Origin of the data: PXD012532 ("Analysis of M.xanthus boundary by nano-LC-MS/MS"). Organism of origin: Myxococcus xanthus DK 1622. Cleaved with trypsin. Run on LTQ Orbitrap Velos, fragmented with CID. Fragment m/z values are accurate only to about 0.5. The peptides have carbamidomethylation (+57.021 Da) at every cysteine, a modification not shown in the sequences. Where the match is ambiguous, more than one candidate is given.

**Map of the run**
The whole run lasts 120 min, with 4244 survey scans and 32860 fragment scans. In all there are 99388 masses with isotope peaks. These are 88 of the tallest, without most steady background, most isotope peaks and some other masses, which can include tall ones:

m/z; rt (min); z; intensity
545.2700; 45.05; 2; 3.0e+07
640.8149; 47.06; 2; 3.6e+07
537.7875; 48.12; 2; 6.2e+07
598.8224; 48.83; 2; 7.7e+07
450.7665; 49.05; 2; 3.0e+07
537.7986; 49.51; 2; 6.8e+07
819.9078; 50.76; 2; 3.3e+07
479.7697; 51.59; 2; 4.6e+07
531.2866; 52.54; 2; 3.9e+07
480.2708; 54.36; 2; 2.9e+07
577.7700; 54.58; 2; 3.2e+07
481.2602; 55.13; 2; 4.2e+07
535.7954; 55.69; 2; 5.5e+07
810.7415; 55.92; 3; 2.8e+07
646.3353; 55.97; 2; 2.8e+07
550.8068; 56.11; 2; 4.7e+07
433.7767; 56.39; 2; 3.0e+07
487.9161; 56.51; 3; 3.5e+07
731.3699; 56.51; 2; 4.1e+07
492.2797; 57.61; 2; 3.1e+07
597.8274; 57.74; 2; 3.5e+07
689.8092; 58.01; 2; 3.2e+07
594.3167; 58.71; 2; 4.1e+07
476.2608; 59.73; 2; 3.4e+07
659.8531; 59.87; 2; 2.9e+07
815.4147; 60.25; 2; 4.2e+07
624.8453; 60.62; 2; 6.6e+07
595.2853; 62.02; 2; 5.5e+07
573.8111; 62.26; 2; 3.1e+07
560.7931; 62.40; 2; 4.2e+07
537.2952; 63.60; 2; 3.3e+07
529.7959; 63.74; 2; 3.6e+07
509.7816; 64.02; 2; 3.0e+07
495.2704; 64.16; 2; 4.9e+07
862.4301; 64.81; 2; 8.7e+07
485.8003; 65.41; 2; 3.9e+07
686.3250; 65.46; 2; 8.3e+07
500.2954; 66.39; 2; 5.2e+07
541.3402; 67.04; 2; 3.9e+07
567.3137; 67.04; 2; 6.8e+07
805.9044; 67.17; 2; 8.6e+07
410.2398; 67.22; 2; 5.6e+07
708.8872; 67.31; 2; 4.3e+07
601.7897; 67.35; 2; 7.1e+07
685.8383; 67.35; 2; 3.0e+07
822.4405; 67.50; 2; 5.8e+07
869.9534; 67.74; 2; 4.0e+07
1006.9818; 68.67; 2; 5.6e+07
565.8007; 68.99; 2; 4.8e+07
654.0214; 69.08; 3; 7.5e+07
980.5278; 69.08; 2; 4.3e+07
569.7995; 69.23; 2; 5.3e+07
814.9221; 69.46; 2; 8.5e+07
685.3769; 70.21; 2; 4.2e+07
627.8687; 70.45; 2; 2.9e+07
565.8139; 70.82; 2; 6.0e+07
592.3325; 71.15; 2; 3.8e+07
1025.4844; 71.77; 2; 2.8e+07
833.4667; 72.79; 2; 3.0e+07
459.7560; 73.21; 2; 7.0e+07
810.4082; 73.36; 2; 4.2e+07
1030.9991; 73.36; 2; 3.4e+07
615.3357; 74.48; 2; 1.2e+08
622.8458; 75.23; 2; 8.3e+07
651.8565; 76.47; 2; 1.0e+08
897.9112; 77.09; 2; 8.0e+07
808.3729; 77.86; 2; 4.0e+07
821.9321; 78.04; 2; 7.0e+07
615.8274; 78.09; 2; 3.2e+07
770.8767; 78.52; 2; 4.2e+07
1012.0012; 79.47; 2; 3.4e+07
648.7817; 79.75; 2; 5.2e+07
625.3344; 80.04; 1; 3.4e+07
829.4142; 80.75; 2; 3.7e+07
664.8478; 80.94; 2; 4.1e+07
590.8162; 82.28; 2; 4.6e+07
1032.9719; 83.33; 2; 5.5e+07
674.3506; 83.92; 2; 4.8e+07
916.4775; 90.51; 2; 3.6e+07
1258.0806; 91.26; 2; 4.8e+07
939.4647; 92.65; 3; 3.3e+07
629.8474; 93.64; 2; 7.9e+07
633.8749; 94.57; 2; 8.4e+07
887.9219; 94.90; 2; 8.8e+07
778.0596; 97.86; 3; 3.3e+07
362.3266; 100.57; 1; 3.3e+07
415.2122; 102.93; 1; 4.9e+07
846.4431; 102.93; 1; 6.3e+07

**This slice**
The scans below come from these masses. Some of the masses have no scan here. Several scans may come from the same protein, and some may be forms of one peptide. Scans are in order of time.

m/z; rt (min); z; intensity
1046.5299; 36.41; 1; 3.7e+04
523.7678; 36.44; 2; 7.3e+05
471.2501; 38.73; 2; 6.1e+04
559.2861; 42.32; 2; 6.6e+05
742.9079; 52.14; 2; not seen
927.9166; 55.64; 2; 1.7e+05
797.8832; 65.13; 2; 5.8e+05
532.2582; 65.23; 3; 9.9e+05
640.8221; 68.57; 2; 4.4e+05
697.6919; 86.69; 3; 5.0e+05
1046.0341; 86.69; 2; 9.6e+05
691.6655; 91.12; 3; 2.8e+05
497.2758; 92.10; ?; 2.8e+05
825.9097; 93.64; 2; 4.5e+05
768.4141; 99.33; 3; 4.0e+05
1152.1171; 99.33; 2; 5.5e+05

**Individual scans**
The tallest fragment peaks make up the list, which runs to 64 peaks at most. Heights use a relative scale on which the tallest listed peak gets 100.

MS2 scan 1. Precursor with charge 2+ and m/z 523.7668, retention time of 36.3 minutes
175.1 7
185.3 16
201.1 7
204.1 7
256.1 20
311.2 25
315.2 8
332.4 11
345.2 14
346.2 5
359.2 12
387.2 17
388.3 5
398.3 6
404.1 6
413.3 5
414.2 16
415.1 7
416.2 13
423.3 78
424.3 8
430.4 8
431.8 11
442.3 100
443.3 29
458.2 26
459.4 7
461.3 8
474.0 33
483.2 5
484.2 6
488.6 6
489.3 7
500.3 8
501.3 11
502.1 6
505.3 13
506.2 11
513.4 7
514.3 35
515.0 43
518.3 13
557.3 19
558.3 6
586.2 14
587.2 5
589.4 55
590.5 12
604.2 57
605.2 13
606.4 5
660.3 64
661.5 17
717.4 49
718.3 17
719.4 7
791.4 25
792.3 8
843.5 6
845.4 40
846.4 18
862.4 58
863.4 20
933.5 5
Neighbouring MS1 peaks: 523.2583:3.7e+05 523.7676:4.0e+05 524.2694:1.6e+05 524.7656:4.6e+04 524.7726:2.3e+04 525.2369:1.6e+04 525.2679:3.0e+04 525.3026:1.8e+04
Fragment annotation: 185.3 = b2 | 204.1 = y2 | 256.1 = b3 | 315.2 = y3-NH3 | 359.2 = a4 | 387.2 = b4 | 388.3 = b4 iso1 | 431.8 = y9++ | 458.2 = b5 | 459.4 = b5 iso1 | 461.3 = y4 | 501.3 = a6 or y5-NH3 | 515.0 = precursor-H2O++ | 518.3 = y5 | 586.2 = b7 | 587.2 = b7 iso1 | 589.4 = y6 | 590.5 = y6 iso1 | 660.3 = y7 | 791.4 = y8 | 792.3 = y8 iso1 | 843.5 = b9 | 862.4 = y9 | 863.4 = y9 iso1 | 933.5 = y10
Best match: IAAMAAGEQGK
Assignment confidence: 0.99
Source protein: DSBA-like thioredoxin domain protein (MXAN_3206, Q1D7G6)

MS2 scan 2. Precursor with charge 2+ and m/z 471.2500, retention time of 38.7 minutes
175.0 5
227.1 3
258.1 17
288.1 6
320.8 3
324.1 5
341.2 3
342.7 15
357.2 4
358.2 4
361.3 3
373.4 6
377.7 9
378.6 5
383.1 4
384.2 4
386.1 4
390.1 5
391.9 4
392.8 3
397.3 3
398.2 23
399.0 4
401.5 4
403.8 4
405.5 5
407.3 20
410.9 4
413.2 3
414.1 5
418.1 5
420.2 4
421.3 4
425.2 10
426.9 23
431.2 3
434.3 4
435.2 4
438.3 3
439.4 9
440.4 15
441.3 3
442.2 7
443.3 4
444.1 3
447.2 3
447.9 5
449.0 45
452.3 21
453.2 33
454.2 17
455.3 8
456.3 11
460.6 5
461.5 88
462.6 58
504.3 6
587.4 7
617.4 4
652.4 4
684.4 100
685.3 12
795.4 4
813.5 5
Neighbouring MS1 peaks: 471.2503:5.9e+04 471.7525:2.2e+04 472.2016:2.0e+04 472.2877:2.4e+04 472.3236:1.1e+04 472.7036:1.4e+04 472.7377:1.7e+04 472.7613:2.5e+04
Fragment annotation: 258.1 = b3 | 342.7 = y6++ | 361.3 = y3 | 398.2 = y7-H2O++ | 407.3 = y7++ | 452.3 = b5 | 587.4 = y5 | 684.4 = y6 | 685.3 = y6 iso1 | 813.5 = y7
Best match: GAEPPETLK
Assignment confidence: 0.90
Source protein: Fumarylacetoacetate hydrolase (MXAN_6349, Q1CYQ0)

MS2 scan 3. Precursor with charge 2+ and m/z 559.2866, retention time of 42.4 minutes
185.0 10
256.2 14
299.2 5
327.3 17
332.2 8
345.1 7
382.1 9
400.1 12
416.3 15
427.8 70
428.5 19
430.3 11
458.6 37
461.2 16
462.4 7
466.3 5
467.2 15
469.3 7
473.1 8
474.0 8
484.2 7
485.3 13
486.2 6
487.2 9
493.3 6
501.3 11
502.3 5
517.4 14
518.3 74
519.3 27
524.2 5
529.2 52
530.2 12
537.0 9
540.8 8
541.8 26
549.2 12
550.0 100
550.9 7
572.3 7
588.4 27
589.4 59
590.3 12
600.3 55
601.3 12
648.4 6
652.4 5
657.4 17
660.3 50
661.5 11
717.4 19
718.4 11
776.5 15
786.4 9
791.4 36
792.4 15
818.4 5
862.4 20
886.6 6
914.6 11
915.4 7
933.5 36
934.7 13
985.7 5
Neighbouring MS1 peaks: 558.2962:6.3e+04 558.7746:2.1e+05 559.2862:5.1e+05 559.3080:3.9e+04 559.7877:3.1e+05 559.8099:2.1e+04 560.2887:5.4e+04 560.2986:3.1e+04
Against scan 1, the neutral mass is about 71.04 Da heavier. Shared peaks include that scan's y4, y5, y6, y7, y8, y9 and y10. Shifted by that mass: scan 1's b2 to 256.2 (b3 here), b3 to 327.3 (b4 here), b5 to 529.2 (b6 here), b7 to 657.4 (b8 here), b9 to 914.6 (b10 here).
Fragment annotation: 185.0 = b2 | 256.2 = b3 | 299.2 = a4 | 327.3 = b4 | 332.2 = y3 | 430.3 = a5 | 461.2 = y4 | 467.2 = y10++ | 501.3 = y5-NH3 or a6 | 518.3 = y5 | 519.3 = y5 iso1 | 529.2 = b6 | 530.2 = b6 iso1 | 550.0 = precursor-H2O++ | 589.4 = y6 | 590.3 = y6 iso1 | 600.3 = b7 | 601.3 = b7 iso1 | 657.4 = b8 | 660.3 = y7 | 786.4 = b9 | 791.4 = y8 | 792.4 = y8 iso1 | 862.4 = y9 | 886.6 = a10 | 914.6 = b10 | 933.5 = y10 | 934.7 = y10 iso1
Best match: AIAAMAAGEQGK
Assignment confidence: 0.99
Source protein: DSBA-like thioredoxin domain protein (MXAN_3206, Q1D7G6)

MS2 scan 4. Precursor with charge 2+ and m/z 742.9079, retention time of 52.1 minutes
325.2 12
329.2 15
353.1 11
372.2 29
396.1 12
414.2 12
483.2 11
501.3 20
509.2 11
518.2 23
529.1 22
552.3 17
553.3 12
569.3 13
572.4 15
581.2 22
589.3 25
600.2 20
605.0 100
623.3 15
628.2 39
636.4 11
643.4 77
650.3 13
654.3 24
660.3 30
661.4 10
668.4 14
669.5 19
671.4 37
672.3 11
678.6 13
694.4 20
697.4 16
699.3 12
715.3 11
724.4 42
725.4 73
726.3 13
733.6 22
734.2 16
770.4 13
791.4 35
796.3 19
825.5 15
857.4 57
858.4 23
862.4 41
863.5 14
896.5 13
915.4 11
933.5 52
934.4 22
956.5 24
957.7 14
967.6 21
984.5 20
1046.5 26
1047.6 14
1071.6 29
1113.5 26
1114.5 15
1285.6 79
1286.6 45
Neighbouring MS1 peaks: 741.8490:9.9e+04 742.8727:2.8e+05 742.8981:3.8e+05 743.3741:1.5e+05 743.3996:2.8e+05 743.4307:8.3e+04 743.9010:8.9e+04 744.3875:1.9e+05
Relative to scan 3, the neutral mass is about 367.24 Da heavier. Recurring here: scan 3's y5, y6, y7, y8, y9 and y10. Moved by the same mass: scan 3's b2 to 552.3 (b6 here), b3 to 623.3 (b7 here), b4 to 694.4 (b8 here), b6 to 896.5 (b10 here), b7 to 967.6 (b11 here).
Fragment annotation: 396.1 = y8++ | 501.3 = y5-NH3 | 518.2 = y5 | 552.3 = b6 | 589.3 = y6 | 623.3 = b7 | 643.4 = y14++ | 660.3 = y7 | 661.4 = y7 iso1 | 694.4 = b8 | 791.4 = y8 | 825.5 = b9 | 862.4 = y9 | 863.5 = y9 iso1 | 896.5 = b10 | 915.4 = y10-H2O | 933.5 = y10 | 934.4 = y10 iso1 | 967.6 = b11 | 1046.5 = y11 | 1047.6 = y11 iso1 | 1285.6 = y14 | 1286.6 = y14 iso1
Best match: AKPAAIAAMAAGEQGK
Assignment confidence: 0.90
Source protein: DSBA-like thioredoxin domain protein (MXAN_3206, Q1D7G6)

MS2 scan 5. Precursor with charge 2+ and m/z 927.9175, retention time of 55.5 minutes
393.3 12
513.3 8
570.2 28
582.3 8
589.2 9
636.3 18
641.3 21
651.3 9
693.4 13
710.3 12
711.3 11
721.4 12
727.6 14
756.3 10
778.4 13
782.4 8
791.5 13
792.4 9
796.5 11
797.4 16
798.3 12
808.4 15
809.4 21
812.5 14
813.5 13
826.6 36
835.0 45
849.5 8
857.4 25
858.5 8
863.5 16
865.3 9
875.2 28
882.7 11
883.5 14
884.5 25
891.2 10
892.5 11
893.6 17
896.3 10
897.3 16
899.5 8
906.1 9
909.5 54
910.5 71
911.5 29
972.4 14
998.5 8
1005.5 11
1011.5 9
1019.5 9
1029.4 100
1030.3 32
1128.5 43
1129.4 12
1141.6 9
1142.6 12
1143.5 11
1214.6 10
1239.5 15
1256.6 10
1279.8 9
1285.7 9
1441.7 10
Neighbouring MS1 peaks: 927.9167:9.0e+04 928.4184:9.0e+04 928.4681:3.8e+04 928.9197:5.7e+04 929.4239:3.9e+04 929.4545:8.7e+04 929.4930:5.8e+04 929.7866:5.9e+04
Fragment annotation: 513.3 = y4 | 570.2 = y5 | 582.3 = b6-NH3 | 641.3 = y6 | 710.3 = b7-NH3 | 721.4 = y14++ | 756.3 = y7 | 778.4 = y15++ | 808.4 = b8-H2O | 809.4 = b8-NH3 | 826.6 = b8 | 835.0 = y16++ | 857.4 = y8 | 858.5 = y8 iso1 | 883.5 = b9 | 884.5 = y17++ | 972.4 = y9 | 998.5 = b10 | 1011.5 = y10-H2O | 1029.4 = y10 | 1030.3 = y10 iso1 | 1128.5 = y11 | 1129.4 = y11 iso1 | 1214.6 = b12 | 1239.5 = y12-NH3 | 1256.6 = y12 | 1285.7 = b13 | 1441.7 = y14
Best match: SVLNGQQVGDTDAGPEMH
Assignment confidence: 0.99
Source protein: Fumarylacetoacetate hydrolase (MXAN_6349, Q1CYQ0)

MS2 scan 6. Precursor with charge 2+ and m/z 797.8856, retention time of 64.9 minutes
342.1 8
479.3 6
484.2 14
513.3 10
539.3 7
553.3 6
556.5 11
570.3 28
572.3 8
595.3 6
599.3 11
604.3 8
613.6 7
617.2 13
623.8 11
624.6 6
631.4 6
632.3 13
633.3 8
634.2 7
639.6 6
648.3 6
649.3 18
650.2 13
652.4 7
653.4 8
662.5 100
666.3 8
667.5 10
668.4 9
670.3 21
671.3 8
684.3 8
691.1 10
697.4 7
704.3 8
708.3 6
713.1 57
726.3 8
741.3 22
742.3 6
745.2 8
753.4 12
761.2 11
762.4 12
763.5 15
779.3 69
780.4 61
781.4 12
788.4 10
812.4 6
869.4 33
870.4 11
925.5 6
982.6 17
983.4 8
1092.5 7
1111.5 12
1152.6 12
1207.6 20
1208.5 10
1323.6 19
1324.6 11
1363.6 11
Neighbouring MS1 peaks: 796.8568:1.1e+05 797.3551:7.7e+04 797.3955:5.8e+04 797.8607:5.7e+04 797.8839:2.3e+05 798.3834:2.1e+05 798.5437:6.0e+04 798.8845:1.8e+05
Fragment annotation: 484.2 = y4 or b5 | 556.5 = y10++ | 595.3 = b6-H2O | 652.4 = y5-H2O | 662.5 = y12++ | 670.3 = y5 | 671.3 = y5 iso1 | 708.3 = b7-H2O | 713.1 = y13++ | 726.3 = b7 | 741.3 = y6 | 742.3 = y6 iso1 | 762.4 = y14++ | 812.4 = y7 | 869.4 = y8 | 870.4 = y8 iso1 | 925.5 = b10 | 982.6 = y9 | 983.4 = y9 iso1 | 1111.5 = y10 or b11 | 1323.6 = y12 | 1324.6 = y12 iso1 | 1363.6 = b13
Best match: AVTPDELGAAWHDGR
Assignment confidence: 0.99
Source protein: Fumarylacetoacetate hydrolase (MXAN_6349, Q1CYQ0)

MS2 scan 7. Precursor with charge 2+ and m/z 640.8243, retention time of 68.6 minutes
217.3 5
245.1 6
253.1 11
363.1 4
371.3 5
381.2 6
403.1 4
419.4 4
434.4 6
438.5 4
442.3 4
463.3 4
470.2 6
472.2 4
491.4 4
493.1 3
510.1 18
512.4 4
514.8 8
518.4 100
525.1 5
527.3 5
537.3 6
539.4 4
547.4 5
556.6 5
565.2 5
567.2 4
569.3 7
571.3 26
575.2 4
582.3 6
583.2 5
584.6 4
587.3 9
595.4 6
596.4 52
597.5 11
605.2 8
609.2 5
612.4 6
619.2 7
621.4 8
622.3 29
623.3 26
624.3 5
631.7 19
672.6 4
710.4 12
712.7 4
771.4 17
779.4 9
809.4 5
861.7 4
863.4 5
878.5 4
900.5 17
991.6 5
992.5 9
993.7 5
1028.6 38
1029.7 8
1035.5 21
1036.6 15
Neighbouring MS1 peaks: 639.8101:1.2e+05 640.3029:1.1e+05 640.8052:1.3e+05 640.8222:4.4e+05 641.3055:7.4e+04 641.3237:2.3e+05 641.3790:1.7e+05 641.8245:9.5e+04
Fragment annotation: 253.1 = y2 | 363.1 = y3-H2O | 381.2 = y3 | 472.2 = b4 | 493.1 = y4-NH3 | 510.1 = y4 | 571.3 = b5 | 596.4 = b10++ | 605.2 = y5-H2O | 623.3 = y5 | 624.3 = y5 iso1 | 631.7 = precursor-H2O++ | 710.4 = y6 | 771.4 = b7 | 809.4 = y7 | 900.5 = b8 | 1028.6 = b9 | 1029.7 = b9 iso1
Best match: KLDDVSLEQYA
Assignment confidence: 0.99
Source protein: DSBA-like thioredoxin domain protein (MXAN_3206, Q1D7G6)

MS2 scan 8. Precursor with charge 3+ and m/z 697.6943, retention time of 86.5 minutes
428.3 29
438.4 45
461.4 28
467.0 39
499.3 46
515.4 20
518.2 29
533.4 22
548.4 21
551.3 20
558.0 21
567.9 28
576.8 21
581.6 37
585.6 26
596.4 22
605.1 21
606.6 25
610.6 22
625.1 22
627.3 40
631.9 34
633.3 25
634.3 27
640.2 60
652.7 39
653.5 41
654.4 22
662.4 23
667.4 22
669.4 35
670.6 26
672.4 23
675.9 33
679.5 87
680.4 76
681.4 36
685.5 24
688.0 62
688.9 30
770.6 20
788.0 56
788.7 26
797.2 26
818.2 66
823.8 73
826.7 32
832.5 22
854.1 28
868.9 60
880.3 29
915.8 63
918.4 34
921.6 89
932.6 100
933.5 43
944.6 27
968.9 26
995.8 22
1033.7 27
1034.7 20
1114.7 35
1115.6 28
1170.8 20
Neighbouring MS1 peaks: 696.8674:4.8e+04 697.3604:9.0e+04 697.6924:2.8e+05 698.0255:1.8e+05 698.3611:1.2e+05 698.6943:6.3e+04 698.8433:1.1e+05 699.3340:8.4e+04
Fragment annotation: 428.3 = b4 | 461.4 = y8++ | 499.3 = b5 | 634.3 = b14++ | 797.2 = y16++ or b8 | 832.5 = y17++ | 921.6 = y8 | 1170.8 = b13
Best match: DQALAGQLGASGTPAFFINGR
Assignment confidence: 0.90
Source protein: DSBA-like thioredoxin domain protein (MXAN_3206, Q1D7G6)

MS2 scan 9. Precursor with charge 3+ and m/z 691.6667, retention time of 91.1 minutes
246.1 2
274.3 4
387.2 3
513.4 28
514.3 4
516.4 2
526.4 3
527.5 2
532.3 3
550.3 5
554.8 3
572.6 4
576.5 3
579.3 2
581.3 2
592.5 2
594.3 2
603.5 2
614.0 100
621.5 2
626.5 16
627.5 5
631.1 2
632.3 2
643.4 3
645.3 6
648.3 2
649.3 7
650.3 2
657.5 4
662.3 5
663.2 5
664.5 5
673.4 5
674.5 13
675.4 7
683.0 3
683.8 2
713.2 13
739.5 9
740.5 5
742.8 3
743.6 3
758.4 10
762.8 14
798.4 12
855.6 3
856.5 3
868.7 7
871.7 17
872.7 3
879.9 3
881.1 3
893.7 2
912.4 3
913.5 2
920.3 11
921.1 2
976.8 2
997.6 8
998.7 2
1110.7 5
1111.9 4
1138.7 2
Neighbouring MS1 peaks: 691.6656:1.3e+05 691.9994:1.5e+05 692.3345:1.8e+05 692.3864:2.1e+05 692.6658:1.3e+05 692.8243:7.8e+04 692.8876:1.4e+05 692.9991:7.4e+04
Compared with scan 6, the neutral mass is about 478.22 Da heavier. Recurring here: that scan's y12++, y13++ and y14++.
Fragment annotation: 550.3 = b5 | 614.0 = y11++ | 649.3 = b6 | 650.3 = b6 iso1 | 662.3 = y12++ | 713.2 = y13++ | 762.8 = y14++ | 798.4 = y15++ | 871.7 = y16++ | 920.3 = y17++
Best match: FSPFAVTPDELGAAWHDGR
Assignment confidence: 0.99
Source protein: Fumarylacetoacetate hydrolase (MXAN_6349, Q1CYQ0)

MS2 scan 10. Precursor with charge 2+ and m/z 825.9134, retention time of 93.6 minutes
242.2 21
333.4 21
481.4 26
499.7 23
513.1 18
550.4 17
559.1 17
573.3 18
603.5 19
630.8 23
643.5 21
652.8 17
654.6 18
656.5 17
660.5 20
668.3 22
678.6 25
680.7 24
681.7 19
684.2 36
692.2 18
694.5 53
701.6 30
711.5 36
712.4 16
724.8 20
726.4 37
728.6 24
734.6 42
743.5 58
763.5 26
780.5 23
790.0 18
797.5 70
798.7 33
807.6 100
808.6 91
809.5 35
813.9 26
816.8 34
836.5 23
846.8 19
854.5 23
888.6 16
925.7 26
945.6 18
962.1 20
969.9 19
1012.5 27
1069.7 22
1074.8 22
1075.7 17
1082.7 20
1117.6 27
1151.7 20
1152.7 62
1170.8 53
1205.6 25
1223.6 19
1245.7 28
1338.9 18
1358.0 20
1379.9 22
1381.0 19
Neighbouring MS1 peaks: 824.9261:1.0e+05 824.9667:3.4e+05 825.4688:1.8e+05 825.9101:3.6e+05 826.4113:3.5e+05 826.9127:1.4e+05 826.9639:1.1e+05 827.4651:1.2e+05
Fragment annotation: 481.4 = y4 or b5-H2O | 656.5 = a7 | 684.2 = b7 | 726.4 = y7 | 780.5 = b8-NH3 | 797.5 = y8 | 798.7 = y8 iso1 | 816.8 = precursor-H2O++ | 836.5 = b9-H2O or y9-H2O | 854.5 = y9 or b9 | 1012.5 = b11 | 1069.7 = b12 | 1152.7 = y12 | 1223.6 = y13 | 1338.9 = b15
Best match: DQALAGQLGASGTPAFF
Assignment confidence: 0.99
Source protein: DSBA-like thioredoxin domain protein (MXAN_3206, Q1D7G6)

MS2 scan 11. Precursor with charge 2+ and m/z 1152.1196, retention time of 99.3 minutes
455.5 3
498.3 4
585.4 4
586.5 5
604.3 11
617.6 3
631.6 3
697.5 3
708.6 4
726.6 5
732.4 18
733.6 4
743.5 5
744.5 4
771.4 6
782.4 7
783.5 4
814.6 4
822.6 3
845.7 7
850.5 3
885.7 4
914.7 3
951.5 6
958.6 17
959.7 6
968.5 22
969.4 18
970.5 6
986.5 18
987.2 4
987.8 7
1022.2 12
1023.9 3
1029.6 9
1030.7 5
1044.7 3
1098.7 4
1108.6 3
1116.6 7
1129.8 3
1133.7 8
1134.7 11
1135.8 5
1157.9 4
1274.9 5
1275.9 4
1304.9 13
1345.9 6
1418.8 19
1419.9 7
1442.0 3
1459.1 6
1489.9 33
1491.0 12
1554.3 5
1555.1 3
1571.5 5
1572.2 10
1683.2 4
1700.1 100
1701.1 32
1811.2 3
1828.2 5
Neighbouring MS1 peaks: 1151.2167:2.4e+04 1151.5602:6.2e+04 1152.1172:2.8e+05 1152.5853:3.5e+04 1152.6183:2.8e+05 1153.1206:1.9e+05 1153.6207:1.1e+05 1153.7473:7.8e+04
Fragment annotation: 586.5 = b6-H2O | 604.3 = b6 | 617.6 = y5 | 732.4 = y6 | 733.6 = y6 iso1 | 814.6 = b8 | 845.7 = y7 | 885.7 = b9 | 914.7 = y16++ | 958.6 = y8 | 959.7 = y8 iso1 | 1022.2 = y19++ | 1029.6 = y9 | 1030.7 = y9 iso1 | 1157.9 = y10 | 1274.9 = b12 | 1275.9 = b12 iso1 | 1304.9 = y11 | 1345.9 = b13 | 1418.8 = y12 | 1419.9 = y12 iso1 | 1489.9 = y13 | 1491.0 = y13 iso1 | 1572.2 = b15 | 1700.1 = y15 | 1701.1 = y15 iso1 | 1811.2 = y16-NH3 | 1828.2 = y16
Best match: FLSGAQPIANFQALIDEELVK
Assignment confidence: 0.99
Source protein: DSBA-like thioredoxin domain protein (MXAN_3206, Q1D7G6)

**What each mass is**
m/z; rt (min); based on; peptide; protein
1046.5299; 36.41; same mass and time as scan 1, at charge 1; IAAMAAGEQGK; DSBA-like thioredoxin domain protein (Q1D7G6)
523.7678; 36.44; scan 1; IAAMAAGEQGK; DSBA-like thioredoxin domain protein (Q1D7G6)
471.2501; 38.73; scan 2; GAEPPETLK; Fumarylacetoacetate hydrolase (Q1CYQ0)
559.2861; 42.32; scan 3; AIAAMAAGEQGK; DSBA-like thioredoxin domain protein (Q1D7G6)
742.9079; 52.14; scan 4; AKPAAIAAMAAGEQGK; DSBA-like thioredoxin domain protein (Q1D7G6)
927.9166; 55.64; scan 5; SVLNGQQVGDTDAGPEMH; Fumarylacetoacetate hydrolase (Q1CYQ0)
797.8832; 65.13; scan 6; AVTPDELGAAWHDGR; Fumarylacetoacetate hydrolase (Q1CYQ0)
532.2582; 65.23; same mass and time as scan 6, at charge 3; AVTPDELGAAWHDGR; Fumarylacetoacetate hydrolase (Q1CYQ0)
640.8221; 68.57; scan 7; KLDDVSLEQYA; DSBA-like thioredoxin domain protein (Q1D7G6)
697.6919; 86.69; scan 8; DQALAGQLGASGTPAFFINGR; DSBA-like thioredoxin domain protein (Q1D7G6)
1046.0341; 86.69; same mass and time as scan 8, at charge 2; DQALAGQLGASGTPAFFINGR; DSBA-like thioredoxin domain protein (Q1D7G6)
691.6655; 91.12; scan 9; FSPFAVTPDELGAAWHDGR; Fumarylacetoacetate hydrolase (Q1CYQ0)
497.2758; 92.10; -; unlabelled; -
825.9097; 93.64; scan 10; DQALAGQLGASGTPAFF; DSBA-like thioredoxin domain protein (Q1D7G6)
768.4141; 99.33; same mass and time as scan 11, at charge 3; FLSGAQPIANFQALIDEELVK; DSBA-like thioredoxin domain protein (Q1D7G6)
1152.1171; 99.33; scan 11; FLSGAQPIANFQALIDEELVK; DSBA-like thioredoxin domain protein (Q1D7G6)

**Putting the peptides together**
- Scans 1, 3, 4, 7, 8, 10 and 11: 7 peptides of DSBA-like thioredoxin domain protein (MXAN_3206, Q1D7G6). These scans cover residues 14-29, 43-53 and 79-120 of its 551 residues.
- Scans 2, 5, 6 and 9: 4 peptides of Fumarylacetoacetate hydrolase (MXAN_6349, Q1CYQ0). These scans cover residues 99-107, 196-214 and 221-238 of its 326 residues.